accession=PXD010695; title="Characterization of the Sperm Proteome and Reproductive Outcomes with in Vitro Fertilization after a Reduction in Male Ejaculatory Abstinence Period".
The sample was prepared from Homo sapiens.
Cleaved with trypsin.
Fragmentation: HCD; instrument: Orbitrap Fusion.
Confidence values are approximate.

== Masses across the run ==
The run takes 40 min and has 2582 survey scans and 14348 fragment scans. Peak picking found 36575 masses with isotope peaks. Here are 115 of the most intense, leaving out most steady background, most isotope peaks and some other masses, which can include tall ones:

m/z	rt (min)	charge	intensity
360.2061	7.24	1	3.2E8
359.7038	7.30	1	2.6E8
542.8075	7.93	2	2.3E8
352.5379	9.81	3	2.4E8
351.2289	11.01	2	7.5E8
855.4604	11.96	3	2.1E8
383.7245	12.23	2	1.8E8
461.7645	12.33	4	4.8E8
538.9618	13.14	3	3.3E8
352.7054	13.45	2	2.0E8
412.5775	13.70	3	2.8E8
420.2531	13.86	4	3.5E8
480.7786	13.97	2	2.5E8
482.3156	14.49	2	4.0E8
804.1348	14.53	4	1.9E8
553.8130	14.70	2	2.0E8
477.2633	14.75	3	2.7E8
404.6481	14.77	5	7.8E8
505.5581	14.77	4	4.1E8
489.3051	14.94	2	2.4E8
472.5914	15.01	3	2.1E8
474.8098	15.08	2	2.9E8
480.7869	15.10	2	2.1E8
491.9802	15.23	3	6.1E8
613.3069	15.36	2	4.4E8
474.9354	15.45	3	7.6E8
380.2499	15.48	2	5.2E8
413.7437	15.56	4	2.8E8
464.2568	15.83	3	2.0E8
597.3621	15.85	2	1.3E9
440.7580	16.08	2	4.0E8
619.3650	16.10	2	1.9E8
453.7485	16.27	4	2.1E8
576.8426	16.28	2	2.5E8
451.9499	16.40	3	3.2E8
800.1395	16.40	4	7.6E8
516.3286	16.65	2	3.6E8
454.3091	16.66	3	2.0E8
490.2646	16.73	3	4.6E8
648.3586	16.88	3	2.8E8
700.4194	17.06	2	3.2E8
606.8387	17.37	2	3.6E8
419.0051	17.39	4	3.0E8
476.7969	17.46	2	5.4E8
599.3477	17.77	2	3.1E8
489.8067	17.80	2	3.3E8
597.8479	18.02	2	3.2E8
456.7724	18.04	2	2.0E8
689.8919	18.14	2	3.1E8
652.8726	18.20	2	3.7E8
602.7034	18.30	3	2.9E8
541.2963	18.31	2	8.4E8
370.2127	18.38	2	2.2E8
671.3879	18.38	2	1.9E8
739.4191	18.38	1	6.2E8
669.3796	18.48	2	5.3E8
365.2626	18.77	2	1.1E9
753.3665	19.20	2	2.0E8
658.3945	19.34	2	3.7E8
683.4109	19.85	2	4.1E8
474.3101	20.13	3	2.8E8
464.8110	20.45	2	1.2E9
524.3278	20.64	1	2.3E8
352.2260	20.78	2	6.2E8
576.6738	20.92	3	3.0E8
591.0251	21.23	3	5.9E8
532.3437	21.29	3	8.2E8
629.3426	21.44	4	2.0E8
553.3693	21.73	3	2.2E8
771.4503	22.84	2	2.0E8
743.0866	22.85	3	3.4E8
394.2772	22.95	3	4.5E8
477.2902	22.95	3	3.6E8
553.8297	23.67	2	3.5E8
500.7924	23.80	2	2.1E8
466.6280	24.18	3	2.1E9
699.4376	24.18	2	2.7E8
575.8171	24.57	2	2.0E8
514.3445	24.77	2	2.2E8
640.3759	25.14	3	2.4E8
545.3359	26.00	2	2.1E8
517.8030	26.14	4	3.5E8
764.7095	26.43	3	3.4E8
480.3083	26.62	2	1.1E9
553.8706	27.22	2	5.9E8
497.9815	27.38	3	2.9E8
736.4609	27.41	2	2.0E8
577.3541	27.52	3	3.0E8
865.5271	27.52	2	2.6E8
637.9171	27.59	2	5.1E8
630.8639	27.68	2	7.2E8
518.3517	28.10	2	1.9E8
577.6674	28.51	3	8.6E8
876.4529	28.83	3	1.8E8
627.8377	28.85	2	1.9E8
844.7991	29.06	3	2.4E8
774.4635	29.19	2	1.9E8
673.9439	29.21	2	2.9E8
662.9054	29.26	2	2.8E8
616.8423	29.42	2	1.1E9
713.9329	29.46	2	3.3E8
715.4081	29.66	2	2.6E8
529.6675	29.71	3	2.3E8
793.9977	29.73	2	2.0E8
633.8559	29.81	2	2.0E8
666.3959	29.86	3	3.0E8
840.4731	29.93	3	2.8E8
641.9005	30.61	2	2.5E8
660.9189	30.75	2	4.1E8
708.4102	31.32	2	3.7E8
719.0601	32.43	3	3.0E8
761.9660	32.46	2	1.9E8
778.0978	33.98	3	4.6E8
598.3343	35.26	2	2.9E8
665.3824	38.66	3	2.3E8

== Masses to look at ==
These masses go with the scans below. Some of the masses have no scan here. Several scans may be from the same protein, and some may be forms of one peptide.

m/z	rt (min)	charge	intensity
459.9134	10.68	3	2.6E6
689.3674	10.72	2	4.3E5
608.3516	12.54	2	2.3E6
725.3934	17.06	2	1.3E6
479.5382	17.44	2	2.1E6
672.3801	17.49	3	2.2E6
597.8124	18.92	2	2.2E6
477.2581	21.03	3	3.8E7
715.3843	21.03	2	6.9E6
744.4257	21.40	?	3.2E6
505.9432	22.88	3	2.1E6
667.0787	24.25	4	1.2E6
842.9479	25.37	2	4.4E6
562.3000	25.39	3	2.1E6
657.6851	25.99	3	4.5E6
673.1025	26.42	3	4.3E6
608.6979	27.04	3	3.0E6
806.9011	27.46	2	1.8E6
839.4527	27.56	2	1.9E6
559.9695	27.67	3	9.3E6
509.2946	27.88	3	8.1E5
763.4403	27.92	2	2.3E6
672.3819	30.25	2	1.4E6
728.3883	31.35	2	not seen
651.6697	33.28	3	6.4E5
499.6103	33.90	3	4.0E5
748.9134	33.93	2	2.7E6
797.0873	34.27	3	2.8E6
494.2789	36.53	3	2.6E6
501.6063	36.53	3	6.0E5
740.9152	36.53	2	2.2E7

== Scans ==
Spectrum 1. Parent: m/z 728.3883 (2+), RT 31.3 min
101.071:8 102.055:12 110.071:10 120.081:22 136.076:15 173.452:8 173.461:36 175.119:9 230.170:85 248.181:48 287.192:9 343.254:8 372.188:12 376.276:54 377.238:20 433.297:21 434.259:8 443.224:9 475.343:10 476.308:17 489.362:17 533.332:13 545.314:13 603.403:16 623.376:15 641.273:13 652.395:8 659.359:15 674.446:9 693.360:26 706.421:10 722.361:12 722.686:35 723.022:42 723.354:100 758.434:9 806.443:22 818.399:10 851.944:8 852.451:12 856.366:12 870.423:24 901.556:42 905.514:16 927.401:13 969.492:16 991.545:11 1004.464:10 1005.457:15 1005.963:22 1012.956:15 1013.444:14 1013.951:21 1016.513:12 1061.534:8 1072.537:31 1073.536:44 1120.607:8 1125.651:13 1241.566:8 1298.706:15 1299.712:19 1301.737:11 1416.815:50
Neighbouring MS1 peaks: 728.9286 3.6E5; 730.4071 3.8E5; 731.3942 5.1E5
Explained peaks: no ion series assigned
ID: no confident match

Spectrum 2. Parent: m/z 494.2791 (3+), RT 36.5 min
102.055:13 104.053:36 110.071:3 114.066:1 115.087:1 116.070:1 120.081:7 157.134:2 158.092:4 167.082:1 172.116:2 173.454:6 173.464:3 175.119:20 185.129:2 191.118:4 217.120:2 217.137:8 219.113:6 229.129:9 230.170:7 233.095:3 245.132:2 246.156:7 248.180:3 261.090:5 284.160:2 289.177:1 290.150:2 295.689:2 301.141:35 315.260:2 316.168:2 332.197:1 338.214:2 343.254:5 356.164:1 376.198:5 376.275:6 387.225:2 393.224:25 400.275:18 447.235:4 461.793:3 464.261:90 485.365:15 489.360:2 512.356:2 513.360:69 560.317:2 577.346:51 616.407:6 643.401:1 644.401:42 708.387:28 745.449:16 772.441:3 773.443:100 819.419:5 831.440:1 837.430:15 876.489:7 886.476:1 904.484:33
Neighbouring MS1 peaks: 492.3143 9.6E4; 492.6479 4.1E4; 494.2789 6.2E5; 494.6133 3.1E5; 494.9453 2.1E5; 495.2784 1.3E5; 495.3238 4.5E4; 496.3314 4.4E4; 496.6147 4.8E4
Explained peaks: y1 at 175.119, y2 at 246.156, y3 at 393.224, y4 at 464.261, y5 at 577.346, y5^2+ at 289.177, y6 at 708.387, y7 at 837.430, b1 at 343.254, b2 at 400.275, b3 at 513.360, b4 at 644.401, b5 at 773.443, b6 at 904.484, y1-NH3 at 158.092, y2-NH3 at 229.129, y3-NH3 at 376.198, y4-NH3 at 447.235, y5-NH3 at 560.317, y7-H2O at 819.419, b6-H2O at 886.476, a1 at 315.260, a3 at 485.365, a4 at 616.407, a5 at 745.449, a6 at 876.489, internal IA-CO at 157.134, internal IA at 185.129, internal AF-CO at 191.118, internal LM-CO at 217.137, internal AF at 219.113, internal ME-CO at 233.095, internal LM at 245.132, internal ME at 261.090, internal AFA at 290.150, internal MIA at 316.168, internal IAF at 332.197, Imm-E at 102.055, Imm-M at 104.053, Imm-F at 120.081, tag ion at 230.170
ID: [+229.1629]-LGLMEMIAFAR
Confidence: 99%
Protein: Glycerol-3-phosphate dehydrogenase 1-like protein (GPD1L, Q8N335)

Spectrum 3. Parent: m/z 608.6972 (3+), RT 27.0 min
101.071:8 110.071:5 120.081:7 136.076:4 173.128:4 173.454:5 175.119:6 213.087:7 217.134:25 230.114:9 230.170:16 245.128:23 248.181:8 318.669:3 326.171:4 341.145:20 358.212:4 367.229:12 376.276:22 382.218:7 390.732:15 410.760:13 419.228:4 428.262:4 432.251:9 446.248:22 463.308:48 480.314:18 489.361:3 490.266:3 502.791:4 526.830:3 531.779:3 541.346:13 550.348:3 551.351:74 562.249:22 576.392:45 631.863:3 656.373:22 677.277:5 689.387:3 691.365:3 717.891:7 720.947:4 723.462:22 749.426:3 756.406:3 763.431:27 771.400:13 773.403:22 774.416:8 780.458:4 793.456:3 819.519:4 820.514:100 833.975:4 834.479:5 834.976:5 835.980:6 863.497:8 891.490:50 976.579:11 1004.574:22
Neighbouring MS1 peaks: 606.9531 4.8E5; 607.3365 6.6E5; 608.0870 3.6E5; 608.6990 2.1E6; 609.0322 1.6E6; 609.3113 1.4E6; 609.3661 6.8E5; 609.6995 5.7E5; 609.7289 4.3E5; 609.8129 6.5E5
Explained peaks: y1 at 376.276, y2 at 463.308, y3 at 576.392, y4 at 723.462, y5 at 820.514, y5^2+ at 410.760, b1 at 367.229, b2 at 480.314, b3 at 551.351, b5 at 763.431, b5^2+ at 382.218, b6 at 891.490, b6^2+ at 446.248, b7 at 1004.574, b7^2+ at 502.791, a6 at 863.497, a7 at 976.579, internal PD at 213.087, internal PF-CO at 217.134, internal PF at 245.128, internal PDQ at 341.145, internal IPF at 358.212, Imm-Q at 101.071, Imm-H at 110.071, Imm-F at 120.081, tag ion at 230.170
ID: [+229.1629]-HLAPDQIPFISK[+229.1629]
Confidence: 99%
Protein: WD repeat-containing protein 19 (WDR19, Q8NEZ3)

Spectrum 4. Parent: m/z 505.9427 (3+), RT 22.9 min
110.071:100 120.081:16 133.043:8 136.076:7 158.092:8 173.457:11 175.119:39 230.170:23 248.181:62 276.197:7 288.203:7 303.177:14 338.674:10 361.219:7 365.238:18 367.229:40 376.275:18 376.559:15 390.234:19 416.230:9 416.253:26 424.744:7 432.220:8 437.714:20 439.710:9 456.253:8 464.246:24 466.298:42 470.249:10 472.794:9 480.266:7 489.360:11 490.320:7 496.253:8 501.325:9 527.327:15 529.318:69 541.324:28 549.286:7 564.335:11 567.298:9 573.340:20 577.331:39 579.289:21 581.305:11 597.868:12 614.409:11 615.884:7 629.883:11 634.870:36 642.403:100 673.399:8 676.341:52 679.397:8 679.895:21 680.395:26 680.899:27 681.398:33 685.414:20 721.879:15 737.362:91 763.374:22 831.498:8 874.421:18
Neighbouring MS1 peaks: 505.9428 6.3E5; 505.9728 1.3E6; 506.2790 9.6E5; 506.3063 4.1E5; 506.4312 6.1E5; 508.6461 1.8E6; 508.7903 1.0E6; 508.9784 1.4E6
Explained peaks: y1 at 175.119, y4 at 464.246, y5 at 577.331, y6 at 737.362, y7 at 874.421, y7^2+ at 437.714, b2 at 416.230, b3 at 529.318, b4 at 642.403, b5^2+ at 390.234, b6^2+ at 470.249, y1-NH3 at 158.092, a3 at 501.325, a4 at 614.409, Imm-H at 110.071, Imm-C(cam) at 133.043, tag ion at 230.170
ID: [+229.1629]-DALLHC[+57.0215]LTTSR
Confidence: 99%
Protein: Long-chain fatty acid transport protein 4 (SLC27A4, Q6P1M0)

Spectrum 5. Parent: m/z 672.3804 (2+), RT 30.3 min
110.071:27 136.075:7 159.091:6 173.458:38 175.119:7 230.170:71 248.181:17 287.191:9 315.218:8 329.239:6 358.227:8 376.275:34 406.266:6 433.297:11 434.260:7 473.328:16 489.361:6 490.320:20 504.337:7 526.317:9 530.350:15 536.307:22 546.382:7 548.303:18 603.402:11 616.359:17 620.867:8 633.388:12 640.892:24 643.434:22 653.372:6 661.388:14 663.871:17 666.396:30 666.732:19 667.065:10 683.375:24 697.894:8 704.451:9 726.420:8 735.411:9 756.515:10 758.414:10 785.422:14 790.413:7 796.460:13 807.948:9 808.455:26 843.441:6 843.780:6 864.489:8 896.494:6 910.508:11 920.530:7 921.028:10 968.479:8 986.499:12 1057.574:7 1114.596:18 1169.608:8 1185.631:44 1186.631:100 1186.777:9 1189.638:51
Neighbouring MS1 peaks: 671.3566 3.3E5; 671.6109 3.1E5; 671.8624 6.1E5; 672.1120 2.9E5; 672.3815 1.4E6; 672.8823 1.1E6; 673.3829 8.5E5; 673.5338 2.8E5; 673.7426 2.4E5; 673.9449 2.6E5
Explained peaks: y1 at 376.275, y2 at 536.307, y3 at 683.375, y4 at 796.460, y5 at 910.508, y6 at 1057.574, b1 at 287.191, b2 at 434.260, b3 at 548.303, b4 at 661.388, b5 at 808.455, b6 at 968.479, a2 at 406.266, a4 at 633.388, p-NH3^2+ at 663.871, tag ion at 230.170
ID: [+229.1629]-GFNLFC[+57.0215]K[+229.1629]
Confidence: 99%
Protein: Protein mono-ADP-ribosyltransferase PARP9 (PARP9, Q8IXQ6)

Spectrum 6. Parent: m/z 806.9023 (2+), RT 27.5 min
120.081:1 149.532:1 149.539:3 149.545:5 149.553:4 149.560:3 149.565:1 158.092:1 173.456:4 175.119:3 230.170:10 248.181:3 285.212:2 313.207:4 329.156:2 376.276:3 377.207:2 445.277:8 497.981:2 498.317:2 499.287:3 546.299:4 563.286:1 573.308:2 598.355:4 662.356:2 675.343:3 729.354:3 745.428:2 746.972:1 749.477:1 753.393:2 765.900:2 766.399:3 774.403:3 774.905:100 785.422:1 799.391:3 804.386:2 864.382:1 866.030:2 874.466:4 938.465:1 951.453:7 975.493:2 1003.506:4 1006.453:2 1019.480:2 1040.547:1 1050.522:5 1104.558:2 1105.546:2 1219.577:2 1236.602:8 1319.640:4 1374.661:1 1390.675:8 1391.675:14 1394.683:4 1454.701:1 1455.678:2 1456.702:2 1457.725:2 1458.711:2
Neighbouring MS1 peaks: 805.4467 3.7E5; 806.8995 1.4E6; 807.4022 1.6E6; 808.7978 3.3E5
Explained peaks: y1 at 175.119, y5 at 546.299, y6 at 675.343, y7 at 804.386, y8 at 951.453, y9 at 1050.522, y10 at 1236.602, b1 at 377.207, b2 at 563.286, b3 at 662.356, b5 at 938.465, y1-NH3 at 158.092, y3-NH3 at 329.156, y10-NH3 at 1219.577, b2-CH4SO at 499.287, b3-CH4SO at 598.355, b4-CH4SO at 745.428, b5-CH4SO at 874.466, b6-CH4SO at 1003.506, b7-CH4SO at 1104.558, p-CH4SO^2+ at 774.905, Imm-F at 120.081, tag ion at 230.170
ID: [+229.1629]-M[+15.9949]WVFEETVNGR
Confidence: 99%
Protein: Glycerol-3-phosphate dehydrogenase 1-like protein (GPD1L, Q8N335)
Looks chimeric with: [+229.1629]-DLDMC[+57.0215]PLYK[+229.1629] (2+, m/z 806.93): y1 at 376.276, b3 at 573.308, y4 at 749.477, b5 at 864.382, y6 at 1040.547

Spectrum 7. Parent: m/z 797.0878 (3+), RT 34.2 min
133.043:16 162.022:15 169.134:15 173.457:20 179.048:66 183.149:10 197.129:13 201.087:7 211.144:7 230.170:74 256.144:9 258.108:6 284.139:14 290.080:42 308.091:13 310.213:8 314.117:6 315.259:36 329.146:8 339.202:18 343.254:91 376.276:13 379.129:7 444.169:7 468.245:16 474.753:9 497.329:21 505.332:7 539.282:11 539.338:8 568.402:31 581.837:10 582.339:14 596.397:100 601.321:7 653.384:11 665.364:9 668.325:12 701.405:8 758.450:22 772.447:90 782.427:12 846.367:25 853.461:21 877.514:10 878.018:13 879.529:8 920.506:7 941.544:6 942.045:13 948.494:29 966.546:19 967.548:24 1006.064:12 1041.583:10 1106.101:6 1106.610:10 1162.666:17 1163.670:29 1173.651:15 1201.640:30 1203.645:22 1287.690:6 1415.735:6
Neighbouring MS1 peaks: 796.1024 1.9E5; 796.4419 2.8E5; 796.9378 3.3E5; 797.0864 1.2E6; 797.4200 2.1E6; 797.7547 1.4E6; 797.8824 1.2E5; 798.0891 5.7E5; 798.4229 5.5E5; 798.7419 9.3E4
Explained peaks: no ion series assigned
ID: none found

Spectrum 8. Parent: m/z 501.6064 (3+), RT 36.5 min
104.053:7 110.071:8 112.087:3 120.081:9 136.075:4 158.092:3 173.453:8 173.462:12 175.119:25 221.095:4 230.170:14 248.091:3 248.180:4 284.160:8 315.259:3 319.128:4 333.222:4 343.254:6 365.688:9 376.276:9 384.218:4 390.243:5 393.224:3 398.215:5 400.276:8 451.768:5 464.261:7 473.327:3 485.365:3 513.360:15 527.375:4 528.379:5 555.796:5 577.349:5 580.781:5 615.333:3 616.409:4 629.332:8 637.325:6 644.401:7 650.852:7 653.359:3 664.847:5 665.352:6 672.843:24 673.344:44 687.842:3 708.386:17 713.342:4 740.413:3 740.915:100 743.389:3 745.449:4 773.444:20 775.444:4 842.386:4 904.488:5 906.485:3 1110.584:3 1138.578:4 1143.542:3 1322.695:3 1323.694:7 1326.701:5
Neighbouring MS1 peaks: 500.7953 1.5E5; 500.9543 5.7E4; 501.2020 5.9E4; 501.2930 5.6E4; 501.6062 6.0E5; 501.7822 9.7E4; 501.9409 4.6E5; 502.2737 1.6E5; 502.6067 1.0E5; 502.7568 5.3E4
Against scan 2, this peptide measures about 21.98 Da heavier. Recurring here: that scan's b2, b3, b4, y1, y3, y4, y5 and y6.
Explained peaks: y1 at 175.119, y3 at 393.224, y4 at 464.261, y5 at 577.349, y6 at 708.386, y10^2+ at 580.781, b1 at 343.254, b2 at 400.276, b3 at 513.360, b4 at 644.401, b8 at 1110.584, y1-NH3 at 158.092, y7-NH3 at 842.386, a1 at 315.259, a3 at 485.365, a4 at 616.409, Imm-M at 104.053, Imm-R-NH3 at 112.087, Imm-F at 120.081, tag ion at 230.170
ID: [+229.1629]-LGLMEMIAFAR with a sodium ion in place of a proton (+21.982 Da); the site is not settled
Confidence: 90%
Protein: Glycerol-3-phosphate dehydrogenase 1-like protein (GPD1L, Q8N335)

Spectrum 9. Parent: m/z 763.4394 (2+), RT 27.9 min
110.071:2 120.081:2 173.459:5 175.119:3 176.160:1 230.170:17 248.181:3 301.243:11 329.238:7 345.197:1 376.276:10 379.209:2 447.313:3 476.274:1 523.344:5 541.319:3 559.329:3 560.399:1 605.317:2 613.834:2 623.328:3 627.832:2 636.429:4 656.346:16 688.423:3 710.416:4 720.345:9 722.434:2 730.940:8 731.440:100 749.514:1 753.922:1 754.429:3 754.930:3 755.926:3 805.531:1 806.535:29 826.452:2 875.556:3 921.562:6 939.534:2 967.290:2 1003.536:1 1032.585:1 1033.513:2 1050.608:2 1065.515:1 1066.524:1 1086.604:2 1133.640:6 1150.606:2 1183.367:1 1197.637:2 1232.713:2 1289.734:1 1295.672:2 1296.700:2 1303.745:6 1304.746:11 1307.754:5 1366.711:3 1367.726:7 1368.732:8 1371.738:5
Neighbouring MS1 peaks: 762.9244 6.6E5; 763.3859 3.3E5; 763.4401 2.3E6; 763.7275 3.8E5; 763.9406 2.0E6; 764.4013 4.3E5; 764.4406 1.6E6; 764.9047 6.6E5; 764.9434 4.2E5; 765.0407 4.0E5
Explained peaks: y1 at 376.276, y2 at 523.344, y3 at 636.429, y4 at 749.514, y5 at 806.535, y6 at 921.562, y7 at 1050.608, y8 at 1197.637, b1 at 329.238, b2 at 476.274, b3 at 605.317, b4 at 720.345, b7 at 1003.536, b8 at 1150.606, y7-H2O at 1032.585, y8-CH4SO at 1133.640, b3-CH4SO at 541.319, b4-CH4SO at 656.346, b6-CH4SO at 826.452, b7-CH4SO at 939.534, b8-CH4SO at 1086.604, a1 at 301.243, p-CH4SO^2+ at 731.440, p-H2O^2+ at 754.429, p-NH3^2+ at 754.930, Imm-F at 120.081, tag ion at 230.170
ID: [+229.1629]-VM[+15.9949]EN[+0.9840]GLLFK[+229.1629]
Confidence: 99%
Protein: Glycerol-3-phosphate dehydrogenase 1-like protein (GPD1L, Q8N335)

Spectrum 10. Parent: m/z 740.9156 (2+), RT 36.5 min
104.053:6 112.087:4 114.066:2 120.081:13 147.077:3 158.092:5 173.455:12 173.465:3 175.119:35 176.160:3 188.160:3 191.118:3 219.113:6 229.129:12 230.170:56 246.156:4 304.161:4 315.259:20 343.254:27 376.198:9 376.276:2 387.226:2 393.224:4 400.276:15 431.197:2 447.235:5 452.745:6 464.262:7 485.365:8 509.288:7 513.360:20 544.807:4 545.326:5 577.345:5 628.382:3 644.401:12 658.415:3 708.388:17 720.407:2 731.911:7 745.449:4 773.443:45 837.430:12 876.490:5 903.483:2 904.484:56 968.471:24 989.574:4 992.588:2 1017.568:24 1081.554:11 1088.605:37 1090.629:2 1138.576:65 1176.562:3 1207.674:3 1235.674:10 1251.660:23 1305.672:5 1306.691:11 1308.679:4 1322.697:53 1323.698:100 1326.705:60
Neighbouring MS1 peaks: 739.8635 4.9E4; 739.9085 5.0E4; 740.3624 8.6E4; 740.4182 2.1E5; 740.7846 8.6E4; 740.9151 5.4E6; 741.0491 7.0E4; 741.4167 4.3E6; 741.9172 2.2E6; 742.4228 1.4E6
Same neutral mass as scan 2, at another charge and at about the same time. Shared peaks include scan 2's b6, y1, y2, y3, y4, y5, y6 and y7.
Explained peaks: y1 at 175.119, y2 at 246.156, y3 at 393.224, y4 at 464.262, y5 at 577.345, y6 at 708.388, y7 at 837.430, y8 at 968.471, y9 at 1081.554, y10 at 1138.576, b1 at 343.254, b2 at 400.276, b3 at 513.360, b4 at 644.401, b5 at 773.443, b6 at 904.484, b7 at 1017.568, b8 at 1088.605, b9 at 1235.674, y1-NH3 at 158.092, y2-NH3 at 229.129, y3-NH3 at 376.198, y4-NH3 at 447.235, a1 at 315.259, a3 at 485.365, a5 at 745.449, a6 at 876.490, a7 at 989.574, a9 at 1207.674, p-H2O^2+ at 731.911, internal AF-CO at 191.118, internal AF at 219.113, internal GLME at 431.197, Imm-M at 104.053, Imm-R-NH3 at 112.087, Imm-F at 120.081, tag ion at 230.170
ID: [+229.1629]-LGLMEMIAFAR
Confidence: 99%
Protein: Glycerol-3-phosphate dehydrogenase 1-like protein (GPD1L, Q8N335)

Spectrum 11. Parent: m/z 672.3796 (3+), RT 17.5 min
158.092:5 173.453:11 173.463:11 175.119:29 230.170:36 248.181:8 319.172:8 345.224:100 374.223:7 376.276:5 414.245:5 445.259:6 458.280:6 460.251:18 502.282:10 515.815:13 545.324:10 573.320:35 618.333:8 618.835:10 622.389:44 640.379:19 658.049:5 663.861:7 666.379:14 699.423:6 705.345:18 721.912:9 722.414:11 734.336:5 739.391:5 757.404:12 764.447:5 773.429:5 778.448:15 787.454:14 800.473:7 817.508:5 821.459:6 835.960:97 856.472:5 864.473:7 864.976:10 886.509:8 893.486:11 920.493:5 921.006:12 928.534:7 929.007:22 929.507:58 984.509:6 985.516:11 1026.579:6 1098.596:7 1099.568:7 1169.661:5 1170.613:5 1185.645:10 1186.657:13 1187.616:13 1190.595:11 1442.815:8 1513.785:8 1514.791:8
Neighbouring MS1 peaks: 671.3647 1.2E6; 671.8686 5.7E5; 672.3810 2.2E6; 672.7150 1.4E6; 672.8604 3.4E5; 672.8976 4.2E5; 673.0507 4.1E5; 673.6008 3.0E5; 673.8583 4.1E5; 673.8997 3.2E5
Explained peaks: y1 at 175.119, y3 at 345.224, y4 at 460.251, y5 at 817.508, y7^2+ at 515.815, y11 at 1442.815, y11^2+ at 721.912, y14^2+ at 821.459, y15^2+ at 864.976, b2 at 374.223, b3 at 445.259, b4 at 502.282, b5 at 573.320, b7 at 757.404, b8 at 856.472, b9 at 985.516, b10 at 1099.568, b12^2+ at 778.448, b13^2+ at 835.960, b14^2+ at 864.473, b15^2+ at 921.006, y1-NH3 at 158.092, b7-H2O at 739.391, a5 at 545.324, p-H2O^3+ at 666.379, tag ion at 230.170, y11^2+ M+1 at 722.414
ID: [+229.1629]-GSAGAPSVENVK[+229.1629]N[+0.9840]GIR
Confidence: 99%
Protein: Protein phosphatase 1A (PPM1A, P35813)

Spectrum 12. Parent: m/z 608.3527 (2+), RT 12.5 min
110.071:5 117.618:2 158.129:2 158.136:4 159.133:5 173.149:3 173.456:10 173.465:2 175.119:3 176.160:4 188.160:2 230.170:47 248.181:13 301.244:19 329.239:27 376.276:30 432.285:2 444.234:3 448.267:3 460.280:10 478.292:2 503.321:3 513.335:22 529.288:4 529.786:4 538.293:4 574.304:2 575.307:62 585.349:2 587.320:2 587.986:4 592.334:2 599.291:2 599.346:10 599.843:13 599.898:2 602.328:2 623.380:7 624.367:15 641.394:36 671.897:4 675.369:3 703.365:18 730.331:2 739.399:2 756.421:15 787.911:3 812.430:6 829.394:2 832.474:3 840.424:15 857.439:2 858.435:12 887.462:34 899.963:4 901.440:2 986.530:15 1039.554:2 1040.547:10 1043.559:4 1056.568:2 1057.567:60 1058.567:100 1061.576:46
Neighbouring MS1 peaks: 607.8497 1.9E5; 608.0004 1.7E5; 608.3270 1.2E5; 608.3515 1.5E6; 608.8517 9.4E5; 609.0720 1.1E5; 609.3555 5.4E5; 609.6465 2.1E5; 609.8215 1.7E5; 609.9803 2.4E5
Explained peaks: no ion series assigned
ID: no confident match

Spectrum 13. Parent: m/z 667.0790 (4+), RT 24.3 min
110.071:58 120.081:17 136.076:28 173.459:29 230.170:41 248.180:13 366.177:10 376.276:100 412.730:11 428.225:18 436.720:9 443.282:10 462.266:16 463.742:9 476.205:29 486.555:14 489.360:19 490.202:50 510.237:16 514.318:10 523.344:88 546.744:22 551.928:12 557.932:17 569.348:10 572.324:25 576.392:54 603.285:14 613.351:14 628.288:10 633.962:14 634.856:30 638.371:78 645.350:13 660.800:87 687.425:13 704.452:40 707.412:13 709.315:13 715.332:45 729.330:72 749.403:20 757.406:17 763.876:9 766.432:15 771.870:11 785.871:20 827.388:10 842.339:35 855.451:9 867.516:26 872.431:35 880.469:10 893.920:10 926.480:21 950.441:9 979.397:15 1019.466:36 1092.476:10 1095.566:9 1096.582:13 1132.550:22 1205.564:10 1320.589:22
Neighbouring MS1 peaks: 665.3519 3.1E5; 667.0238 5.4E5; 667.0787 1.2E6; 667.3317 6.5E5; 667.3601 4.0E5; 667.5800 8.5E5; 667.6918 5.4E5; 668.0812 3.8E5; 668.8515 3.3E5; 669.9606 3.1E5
Explained peaks: y1 at 376.276, y2 at 523.344, y3 at 638.371, y4 at 766.432, y5 at 880.469, y7 at 1095.566, b4 at 842.339, b5 at 979.397, b5^2+ at 490.202, b6 at 1092.476, b6^2+ at 546.744, b7 at 1205.564, b7^2+ at 603.285, b8 at 1320.589, b8^2+ at 660.800, b9^2+ at 729.330, b9^3+ at 486.555, b10^2+ at 785.871, b11^3+ at 557.932, b13^2+ at 950.441, b13^3+ at 633.962, y4-NH3 at 749.403, b11-H2O^2+ at 827.388, internal LDH at 366.177, Imm-H at 110.071, Imm-F at 120.081, Imm-Y at 136.076, tag ion at 230.170
ID: [+229.1629]-YC[+57.0215]C[+57.0215]EHLLDHITNNQDFK[+229.1629]
Confidence: 99%
Protein: Protein phosphatase 1A (PPM1A, P35813)

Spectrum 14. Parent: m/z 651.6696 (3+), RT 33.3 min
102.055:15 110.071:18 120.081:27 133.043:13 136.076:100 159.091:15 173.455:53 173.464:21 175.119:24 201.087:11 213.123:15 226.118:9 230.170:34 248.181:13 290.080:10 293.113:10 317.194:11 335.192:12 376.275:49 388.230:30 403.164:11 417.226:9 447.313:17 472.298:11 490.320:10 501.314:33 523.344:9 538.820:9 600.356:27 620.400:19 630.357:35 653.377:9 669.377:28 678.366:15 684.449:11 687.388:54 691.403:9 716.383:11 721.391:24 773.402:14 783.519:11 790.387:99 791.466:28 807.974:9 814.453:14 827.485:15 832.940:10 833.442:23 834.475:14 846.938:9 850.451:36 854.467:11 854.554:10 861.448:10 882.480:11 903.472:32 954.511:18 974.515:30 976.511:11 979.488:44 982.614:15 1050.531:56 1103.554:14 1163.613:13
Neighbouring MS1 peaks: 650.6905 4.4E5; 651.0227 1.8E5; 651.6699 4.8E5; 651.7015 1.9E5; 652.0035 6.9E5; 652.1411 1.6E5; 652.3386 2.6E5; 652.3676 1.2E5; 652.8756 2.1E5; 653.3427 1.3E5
Explained peaks: y1 at 175.119, y3 at 317.194, y4 at 388.230, y5 at 501.314, y6 at 630.357, y7 at 790.387, y8 at 903.472, y9 at 974.515, y10 at 1103.554, b2 at 472.298, b3 at 600.356, b4 at 687.388, b5 at 850.451, b6 at 979.488, b7 at 1050.531, b8 at 1163.613, b4-H2O at 669.377, internal EA at 201.087, internal C[+57.0215]E at 290.080, internal YE at 293.113, internal LC[+57.0215]E at 403.164, Imm-E at 102.055, Imm-C(cam) at 133.043, Imm-Y at 136.076, tag ion at 230.170
ID: [+229.1629]-LEQSYEALC[+57.0215]ELAAAR
Confidence: 99%
Protein: Spectrin beta chain, non-erythrocytic 2 (SPTBN2, O15020)

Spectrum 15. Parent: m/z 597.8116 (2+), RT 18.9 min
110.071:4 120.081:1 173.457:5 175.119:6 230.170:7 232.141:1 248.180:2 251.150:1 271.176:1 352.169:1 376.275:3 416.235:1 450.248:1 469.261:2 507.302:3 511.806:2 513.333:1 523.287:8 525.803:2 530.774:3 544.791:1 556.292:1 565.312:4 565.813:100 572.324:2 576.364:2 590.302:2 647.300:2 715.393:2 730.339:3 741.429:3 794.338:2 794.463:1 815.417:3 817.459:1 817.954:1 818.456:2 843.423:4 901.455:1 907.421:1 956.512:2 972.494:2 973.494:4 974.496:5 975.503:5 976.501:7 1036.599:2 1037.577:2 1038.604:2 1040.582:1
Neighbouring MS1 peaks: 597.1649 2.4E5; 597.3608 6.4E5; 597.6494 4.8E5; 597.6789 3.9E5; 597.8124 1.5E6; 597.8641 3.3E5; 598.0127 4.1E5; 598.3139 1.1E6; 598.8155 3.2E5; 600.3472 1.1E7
Explained peaks: y1 at 175.119, b2 at 416.235, b4 at 647.300, b5 at 794.338, b6 at 907.421, y2-NH3 at 271.176, y6-CH4SO at 715.393, b3-H2O at 469.261, b5-CH4SO at 730.339, b6-CH4SO at 843.423, b7-CH4SO at 956.512, p-CH4SO^2+ at 565.813, tag ion at 230.170
ID: [+229.1629]-GEAC[+57.0215]M[+15.9949]LLR
Confidence: 90%
Protein: Prostate and testis expressed protein 3 (PATE3, B3GLJ2)

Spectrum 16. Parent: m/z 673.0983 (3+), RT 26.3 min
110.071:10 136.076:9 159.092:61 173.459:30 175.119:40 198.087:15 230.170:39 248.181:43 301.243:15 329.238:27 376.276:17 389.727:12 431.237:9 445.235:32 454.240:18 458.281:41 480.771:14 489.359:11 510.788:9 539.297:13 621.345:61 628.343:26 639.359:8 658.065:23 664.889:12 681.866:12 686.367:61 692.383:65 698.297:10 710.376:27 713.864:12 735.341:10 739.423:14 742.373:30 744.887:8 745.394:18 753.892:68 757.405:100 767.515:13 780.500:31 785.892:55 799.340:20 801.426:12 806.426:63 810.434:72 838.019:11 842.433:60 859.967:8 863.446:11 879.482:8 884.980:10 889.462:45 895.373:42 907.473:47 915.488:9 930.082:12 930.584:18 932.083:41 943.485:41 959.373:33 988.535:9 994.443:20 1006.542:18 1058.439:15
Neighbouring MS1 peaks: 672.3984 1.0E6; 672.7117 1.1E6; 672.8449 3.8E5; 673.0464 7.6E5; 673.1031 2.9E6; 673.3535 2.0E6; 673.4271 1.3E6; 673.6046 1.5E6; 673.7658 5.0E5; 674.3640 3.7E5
Explained peaks: y1 at 175.119, y7 at 767.515, y13^2+ at 838.019, b2 at 458.281, Imm-H at 110.071, tag ion at 230.170
ID: [+229.1629]-IDHQGK[+229.1629]LPVLLLGR
Confidence: 90%
Protein: Serine protease HTRA1 (HTRA1, Q92743)

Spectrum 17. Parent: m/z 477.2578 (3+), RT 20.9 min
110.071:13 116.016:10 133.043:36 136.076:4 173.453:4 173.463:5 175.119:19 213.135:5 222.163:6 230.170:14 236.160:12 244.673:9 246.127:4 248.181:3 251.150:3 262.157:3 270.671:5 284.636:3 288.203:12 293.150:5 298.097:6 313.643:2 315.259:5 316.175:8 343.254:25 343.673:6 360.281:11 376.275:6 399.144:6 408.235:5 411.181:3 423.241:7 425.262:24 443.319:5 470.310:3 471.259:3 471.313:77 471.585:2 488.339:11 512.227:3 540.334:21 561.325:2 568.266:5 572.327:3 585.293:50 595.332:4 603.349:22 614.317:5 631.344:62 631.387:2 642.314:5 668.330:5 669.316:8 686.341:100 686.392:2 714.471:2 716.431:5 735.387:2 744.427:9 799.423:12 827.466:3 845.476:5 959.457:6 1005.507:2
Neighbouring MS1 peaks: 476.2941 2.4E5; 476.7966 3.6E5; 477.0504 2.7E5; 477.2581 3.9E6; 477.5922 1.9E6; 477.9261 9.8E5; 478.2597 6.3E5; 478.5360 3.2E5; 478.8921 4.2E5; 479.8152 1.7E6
Explained peaks: y1 at 175.119, y2 at 288.203, y3 at 425.262, y3^2+ at 213.135, y4 at 585.293, y4^2+ at 293.150, y5 at 686.341, y5^2+ at 343.673, y6 at 799.423, y7 at 959.457, b1 at 343.254, b2 at 471.313, b3 at 631.344, b4 at 744.427, b5 at 845.476, b6 at 1005.507, y3-NH3 at 408.235, y4-NH3 at 568.266, y4-NH3^2+ at 284.636, y5-H2O at 668.330, y5-NH3 at 669.316, b3-NH3 at 614.317, b5-H2O at 827.466, a1 at 315.259, a2 at 443.319, a3 at 603.349, a4 at 716.431, p-H2O^3+ at 471.259, p-NH3^3+ at 471.585, internal HL at 251.150, internal C[+57.0215]H at 298.097, internal TC[+57.0215]H at 399.144, internal C[+57.0215]HL at 411.181, internal ITC[+57.0215]H at 512.227, Imm-H at 110.071, Imm-C(cam) at 133.043, tag ion at 230.170
ID: [+229.1629]-LQC[+57.0215]ITC[+57.0215]HLR
Confidence: 99%
Protein: Prostate and testis expressed protein 3 (PATE3, B3GLJ2)

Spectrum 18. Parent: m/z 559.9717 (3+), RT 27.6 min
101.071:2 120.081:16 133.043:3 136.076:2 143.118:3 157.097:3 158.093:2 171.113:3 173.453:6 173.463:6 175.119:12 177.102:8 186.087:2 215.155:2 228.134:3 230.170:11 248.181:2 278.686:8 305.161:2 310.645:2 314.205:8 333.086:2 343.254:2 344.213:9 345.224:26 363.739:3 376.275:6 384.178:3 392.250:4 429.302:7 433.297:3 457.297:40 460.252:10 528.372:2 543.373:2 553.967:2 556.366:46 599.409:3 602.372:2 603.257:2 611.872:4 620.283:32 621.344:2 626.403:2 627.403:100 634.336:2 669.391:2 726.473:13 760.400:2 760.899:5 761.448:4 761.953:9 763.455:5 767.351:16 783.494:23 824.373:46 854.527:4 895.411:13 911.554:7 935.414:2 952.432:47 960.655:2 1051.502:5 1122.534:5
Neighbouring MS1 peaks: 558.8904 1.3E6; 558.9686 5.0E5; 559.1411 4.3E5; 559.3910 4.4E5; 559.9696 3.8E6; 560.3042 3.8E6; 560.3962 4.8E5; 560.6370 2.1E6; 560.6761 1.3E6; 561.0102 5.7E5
Explained peaks: y1 at 175.119, y3 at 345.224, y4 at 460.252, y5 at 620.283, y5^2+ at 310.645, y6 at 767.351, y6^2+ at 384.178, y7 at 824.373, y8 at 895.411, y9 at 952.432, y10 at 1051.502, y11 at 1122.534, b1 at 344.213, b2 at 457.297, b3 at 556.366, b4 at 627.403, b5 at 726.473, b6 at 783.494, b7 at 854.527, b8 at 911.554, y1-NH3 at 158.093, y5-NH3 at 603.257, a2 at 429.302, a3 at 528.372, a4 at 599.409, p-H2O^3+ at 553.967, internal VA-CO at 143.118, internal VG at 157.097, internal VA at 171.113, internal GAG at 186.087, internal AVG at 228.134, internal C[+57.0215]DG at 333.086, Imm-F at 120.081, Imm-C(cam) at 133.043, tag ion at 230.170
ID: [+229.1629]-NIVAVGAGFC[+57.0215]DGLR
Confidence: 99%
Protein: Glycerol-3-phosphate dehydrogenase 1-like protein (GPD1L, Q8N335)

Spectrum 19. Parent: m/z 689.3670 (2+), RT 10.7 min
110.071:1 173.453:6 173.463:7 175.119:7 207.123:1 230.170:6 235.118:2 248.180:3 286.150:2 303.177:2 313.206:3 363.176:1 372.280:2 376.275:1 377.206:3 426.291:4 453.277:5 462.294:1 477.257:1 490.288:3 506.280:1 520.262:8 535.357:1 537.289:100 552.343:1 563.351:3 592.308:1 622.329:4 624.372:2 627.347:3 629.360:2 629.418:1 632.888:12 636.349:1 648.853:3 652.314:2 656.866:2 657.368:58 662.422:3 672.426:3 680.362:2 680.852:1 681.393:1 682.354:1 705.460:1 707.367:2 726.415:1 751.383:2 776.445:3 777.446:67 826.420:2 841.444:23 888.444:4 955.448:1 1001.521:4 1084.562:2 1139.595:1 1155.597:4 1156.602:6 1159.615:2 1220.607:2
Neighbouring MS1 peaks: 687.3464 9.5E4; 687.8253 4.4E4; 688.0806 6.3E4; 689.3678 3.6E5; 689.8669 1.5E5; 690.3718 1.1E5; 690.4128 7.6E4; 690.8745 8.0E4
Explained peaks: y1 at 175.119, y2 at 303.177, y4 at 537.289, y5 at 652.314, y6 at 751.383, y7 at 888.444, y8 at 1001.521, b1 at 377.206, b2 at 490.288, b3 at 627.347, b4 at 726.415, b5 at 841.444, y2-NH3 at 286.150, y4-NH3 at 520.262, b2-CH4SO at 426.291, b3-CH4SO at 563.351, b4-CH4SO at 662.422, b5-CH4SO at 777.446, a2 at 462.294, p-CH4SO^2+ at 657.368, p-H2O^2+ at 680.362, p-NH3^2+ at 680.852, internal PH-CO at 207.123, internal PH at 235.118, internal PHQ at 363.176, Imm-H at 110.071, tag ion at 230.170
ID: [+229.1629]-M[+15.9949]LHVDPHQR
Confidence: 99%
Protein: Ribosomal protein S6 kinase alpha-3 (RPS6KA3, P51812) (or a close relative)

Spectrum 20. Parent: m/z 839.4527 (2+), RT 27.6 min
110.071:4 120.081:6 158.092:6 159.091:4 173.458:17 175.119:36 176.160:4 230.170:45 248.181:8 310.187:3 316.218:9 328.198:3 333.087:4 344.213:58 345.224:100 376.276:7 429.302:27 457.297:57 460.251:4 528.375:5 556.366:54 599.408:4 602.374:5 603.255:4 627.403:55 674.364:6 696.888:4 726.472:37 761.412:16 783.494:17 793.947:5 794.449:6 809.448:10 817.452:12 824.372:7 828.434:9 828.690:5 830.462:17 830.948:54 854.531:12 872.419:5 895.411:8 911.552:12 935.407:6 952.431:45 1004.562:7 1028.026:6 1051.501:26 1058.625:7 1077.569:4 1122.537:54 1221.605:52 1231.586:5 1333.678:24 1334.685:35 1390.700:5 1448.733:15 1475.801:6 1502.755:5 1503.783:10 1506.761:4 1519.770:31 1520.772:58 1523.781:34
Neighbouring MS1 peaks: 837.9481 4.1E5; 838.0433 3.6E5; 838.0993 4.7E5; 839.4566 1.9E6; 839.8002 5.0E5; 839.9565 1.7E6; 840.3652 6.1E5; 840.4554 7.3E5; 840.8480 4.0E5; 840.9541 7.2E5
The same neutral mass as scan 18, in a different charge state and at about the same time. Shared peaks include scan 18's y1, y3, y4, y7, y8, y9, y10 and y11.
Explained peaks: y1 at 175.119, y3 at 345.224, y4 at 460.251, y7 at 824.372, y8 at 895.411, y9 at 952.431, y10 at 1051.501, y11 at 1122.537, y12 at 1221.605, y13 at 1334.685, b1 at 344.213, b2 at 457.297, b3 at 556.366, b4 at 627.403, b5 at 726.472, b6 at 783.494, b7 at 854.531, b8 at 911.552, b9 at 1058.625, b11 at 1333.678, b12 at 1390.700, b13 at 1503.783, y1-NH3 at 158.092, y3-NH3 at 328.198, y5-NH3 at 603.255, y9-NH3 at 935.407, a1 at 316.218, a2 at 429.302, a3 at 528.375, a4 at 599.408, internal C[+57.0215]DG at 333.087, Imm-F at 120.081, tag ion at 230.170
ID: [+229.1629]-NIVAVGAGFC[+57.0215]DGLR
Confidence: 99%
Protein: Glycerol-3-phosphate dehydrogenase 1-like protein (GPD1L, Q8N335)

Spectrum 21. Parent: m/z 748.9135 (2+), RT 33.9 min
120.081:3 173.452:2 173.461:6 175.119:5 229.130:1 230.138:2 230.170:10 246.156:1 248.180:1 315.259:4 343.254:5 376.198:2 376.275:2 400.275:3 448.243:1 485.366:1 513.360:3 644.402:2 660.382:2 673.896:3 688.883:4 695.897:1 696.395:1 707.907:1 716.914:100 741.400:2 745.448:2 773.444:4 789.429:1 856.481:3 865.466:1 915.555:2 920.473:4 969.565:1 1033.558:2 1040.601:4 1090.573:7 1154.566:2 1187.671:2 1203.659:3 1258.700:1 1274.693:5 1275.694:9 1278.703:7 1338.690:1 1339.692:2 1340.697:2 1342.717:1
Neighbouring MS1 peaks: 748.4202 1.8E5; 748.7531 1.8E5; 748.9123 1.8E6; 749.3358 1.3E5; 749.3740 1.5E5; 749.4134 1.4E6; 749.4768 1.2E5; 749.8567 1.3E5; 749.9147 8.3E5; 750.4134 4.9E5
Relative to scan 10, this peptide measures about 16.00 Da heavier. Recurring here: that scan's b1, b2, b3, b4, b5, y1 and y2. Moved by the same mass: that scan's b6 to 920.473, b7 to 1033.558, y10 to 1154.566.
Explained peaks: y1 at 175.119, y2 at 246.156, y10 at 1154.566, b1 at 343.254, b2 at 400.275, b3 at 513.360, b4 at 644.402, b5 at 773.444, b6 at 920.473, b7 at 1033.558, y2-NH3 at 229.130, y3-NH3 at 376.198, y6-CH4SO at 660.382, y7-CH4SO at 789.429, y10-CH4SO at 1090.573, b6-CH4SO at 856.481, b7-CH4SO at 969.565, b8-CH4SO at 1040.601, b9-CH4SO at 1187.671, b10-CH4SO at 1258.700, a1 at 315.259, a3 at 485.366, a5 at 745.448, p-CH4SO^2+ at 716.914, Imm-F at 120.081, tag ion at 230.170
ID: [+229.1629]-LGLMEM[+15.9949]IAFAR
Confidence: 98%
Protein: Glycerol-3-phosphate dehydrogenase 1-like protein (GPD1L, Q8N335)

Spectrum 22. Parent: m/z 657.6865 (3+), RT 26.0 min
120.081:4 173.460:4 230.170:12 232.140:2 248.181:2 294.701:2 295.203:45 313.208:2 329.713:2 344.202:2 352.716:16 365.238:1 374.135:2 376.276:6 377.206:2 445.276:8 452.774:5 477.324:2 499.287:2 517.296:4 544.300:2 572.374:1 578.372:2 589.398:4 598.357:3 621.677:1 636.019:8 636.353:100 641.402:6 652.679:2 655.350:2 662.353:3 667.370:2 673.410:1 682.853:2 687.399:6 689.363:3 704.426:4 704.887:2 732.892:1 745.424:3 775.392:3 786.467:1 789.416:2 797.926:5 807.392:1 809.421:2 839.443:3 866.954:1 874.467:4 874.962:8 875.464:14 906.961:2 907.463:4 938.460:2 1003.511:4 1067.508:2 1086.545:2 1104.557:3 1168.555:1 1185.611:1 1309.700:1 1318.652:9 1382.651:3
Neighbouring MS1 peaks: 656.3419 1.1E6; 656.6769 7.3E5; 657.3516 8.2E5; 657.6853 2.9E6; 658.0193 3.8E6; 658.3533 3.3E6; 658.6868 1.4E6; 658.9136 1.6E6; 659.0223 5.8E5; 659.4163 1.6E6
Relative to scan 6, the neutral mass is about 358.25 Da heavier. Shared peaks include scan 6's b1, b3 and b5. Moved by the same mass: scan 6's y8 to 1309.700 (y9 here).
Explained peaks: y1 at 376.276, y3 at 589.398, y3^2+ at 295.203, y4 at 704.426, y4^2+ at 352.716, y6^2+ at 452.774, y7^2+ at 517.296, y9 at 1309.700, y9^2+ at 655.350, y10^2+ at 704.887, y11^2+ at 797.926, b1 at 377.206, b3 at 662.353, b4 at 809.421, b5 at 938.460, b6 at 1067.508, b7 at 1168.555, b9 at 1382.651, y3-NH3 at 572.374, y4-NH3 at 687.399, y4-NH3^2+ at 344.202, y5-NH3 at 786.467, y11-NH3^2+ at 789.416, b2-CH4SO at 499.287, b3-CH4SO at 598.357, b4-CH4SO at 745.424, b5-CH4SO at 874.467, b6-CH4SO at 1003.511, b7-CH4SO at 1104.557, b9-CH4SO at 1318.652, p-CH4SO^3+ at 636.353, Imm-F at 120.081, tag ion at 230.170
ID: [+229.1629]-M[+15.9949]WVFEETVN[+0.9840]GRK[+229.1629]
Confidence: 99%
Protein: Glycerol-3-phosphate dehydrogenase 1-like protein (GPD1L, Q8N335)

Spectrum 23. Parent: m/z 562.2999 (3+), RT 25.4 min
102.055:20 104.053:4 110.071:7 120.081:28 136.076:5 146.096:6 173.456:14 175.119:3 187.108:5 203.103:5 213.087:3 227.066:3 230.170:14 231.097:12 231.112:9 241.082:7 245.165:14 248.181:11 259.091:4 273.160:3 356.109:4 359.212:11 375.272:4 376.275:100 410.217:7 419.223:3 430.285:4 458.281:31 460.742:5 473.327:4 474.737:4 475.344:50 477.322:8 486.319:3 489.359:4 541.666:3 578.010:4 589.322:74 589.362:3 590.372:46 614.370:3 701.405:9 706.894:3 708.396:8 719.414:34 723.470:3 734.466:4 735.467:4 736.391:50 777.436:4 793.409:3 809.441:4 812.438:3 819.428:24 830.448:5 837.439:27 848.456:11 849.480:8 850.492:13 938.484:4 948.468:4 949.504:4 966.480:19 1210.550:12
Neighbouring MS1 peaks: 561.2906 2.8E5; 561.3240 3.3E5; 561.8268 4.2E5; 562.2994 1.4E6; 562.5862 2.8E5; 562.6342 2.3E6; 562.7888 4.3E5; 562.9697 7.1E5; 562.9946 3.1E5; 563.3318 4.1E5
Explained peaks: y1 at 376.275, y2 at 475.344, y3 at 590.372, y4 at 719.414, y5 at 848.456, y6 at 949.504, b1 at 359.212, b2 at 458.281, b3 at 589.322, b4 at 736.391, b5 at 837.439, b6 at 966.480, b8 at 1210.550, y4-H2O at 701.405, y5-H2O at 830.448, b5-H2O at 819.428, b6-H2O at 948.468, a2 at 430.285, a4 at 708.396, a5 at 809.441, a6 at 938.484, internal TE-CO at 203.103, internal TE-H2O at 213.087, internal TE at 231.097, internal EE-H2O at 241.082, internal EE at 259.091, Imm-E at 102.055, Imm-M at 104.053, Imm-F at 120.081, tag ion at 230.170
ID: [+229.1629]-EVMFTEEDVK[+229.1629]
Confidence: 99%
Protein: Ribosomal protein S6 kinase alpha-3 (RPS6KA3, P51812) (or a close relative)

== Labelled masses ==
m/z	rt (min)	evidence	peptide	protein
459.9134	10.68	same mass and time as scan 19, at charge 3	[+229.1629]-M[+15.9949]LHVDPHQR	RPS6KA3 (or a close relative)
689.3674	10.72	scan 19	[+229.1629]-M[+15.9949]LHVDPHQR	RPS6KA3 (or a close relative)
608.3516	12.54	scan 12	unassigned	-
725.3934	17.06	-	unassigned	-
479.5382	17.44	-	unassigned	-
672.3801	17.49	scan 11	[+229.1629]-GSAGAPSVENVK[+229.1629]N[+0.9840]GIR	PPM1A
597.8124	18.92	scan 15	[+229.1629]-GEAC[+57.0215]M[+15.9949]LLR	PATE3
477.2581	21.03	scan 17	[+229.1629]-LQC[+57.0215]ITC[+57.0215]HLR	PATE3
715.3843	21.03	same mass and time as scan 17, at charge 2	[+229.1629]-LQC[+57.0215]ITC[+57.0215]HLR	PATE3
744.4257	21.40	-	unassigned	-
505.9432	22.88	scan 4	[+229.1629]-DALLHC[+57.0215]LTTSR	SLC27A4
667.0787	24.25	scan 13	[+229.1629]-YC[+57.0215]C[+57.0215]EHLLDHITNNQDFK[+229.1629]	PPM1A
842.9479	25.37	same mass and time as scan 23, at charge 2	[+229.1629]-EVMFTEEDVK[+229.1629]	RPS6KA3 (or a close relative)
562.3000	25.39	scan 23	[+229.1629]-EVMFTEEDVK[+229.1629]	RPS6KA3 (or a close relative)
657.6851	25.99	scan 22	[+229.1629]-M[+15.9949]WVFEETVN[+0.9840]GRK[+229.1629]	GPD1L
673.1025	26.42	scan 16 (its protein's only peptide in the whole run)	[+229.1629]-IDHQGK[+229.1629]LPVLLLGR	HTRA1 (rests on one peptide)
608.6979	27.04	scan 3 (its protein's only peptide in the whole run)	[+229.1629]-HLAPDQIPFISK[+229.1629]	WDR19 (rests on one peptide)
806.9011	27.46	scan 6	[+229.1629]-M[+15.9949]WVFEETVNGR	GPD1L
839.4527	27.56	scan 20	[+229.1629]-NIVAVGAGFC[+57.0215]DGLR	GPD1L
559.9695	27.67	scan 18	[+229.1629]-NIVAVGAGFC[+57.0215]DGLR	GPD1L
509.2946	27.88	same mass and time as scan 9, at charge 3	[+229.1629]-VM[+15.9949]EN[+0.9840]GLLFK[+229.1629]	GPD1L
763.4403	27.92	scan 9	[+229.1629]-VM[+15.9949]EN[+0.9840]GLLFK[+229.1629]	GPD1L
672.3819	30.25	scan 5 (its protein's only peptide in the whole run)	[+229.1629]-GFNLFC[+57.0215]K[+229.1629]	PARP9 (rests on one peptide)
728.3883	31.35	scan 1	unassigned	-
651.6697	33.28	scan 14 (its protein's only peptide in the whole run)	[+229.1629]-LEQSYEALC[+57.0215]ELAAAR	SPTBN2 (rests on one peptide)
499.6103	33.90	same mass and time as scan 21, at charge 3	[+229.1629]-LGLMEM[+15.9949]IAFAR	GPD1L
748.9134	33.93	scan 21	[+229.1629]-LGLMEM[+15.9949]IAFAR	GPD1L
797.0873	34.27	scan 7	unassigned	-
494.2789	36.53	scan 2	[+229.1629]-LGLMEMIAFAR	GPD1L
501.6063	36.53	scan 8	[+229.1629]-LGLMEMIAFAR + a sodium ion in place of a proton (+21.982 Da) (site open)	GPD1L
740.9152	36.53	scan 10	[+229.1629]-LGLMEMIAFAR	GPD1L

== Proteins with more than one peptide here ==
- Scans 2, 6, 8, 9, 10, 18, 20, 21 and 22: 5 peptides of Glycerol-3-phosphate dehydrogenase 1-like protein (GPD1L, Q8N335). These scans cover residues 40-51, 172-180, 207-220 and 232-242 of its 351 residues.
- Scans 11 and 13: 2 peptides of Protein phosphatase 1A (PPM1A, P35813). These scans cover residues 70-102 of its 382 residues.
- Scans 15 and 17: 2 peptides of Prostate and testis expressed protein 3 (PATE3, B3GLJ2). These scans cover residues 21-29 and 47-54 of its 98 residues.
- Scans 19 and 23: 2 peptides of Ribosomal protein S6 kinase alpha-3 (RPS6KA3, P51812). These scans cover residues 162-171 and 659-667 of its 740 residues. Each could also come from a close relative.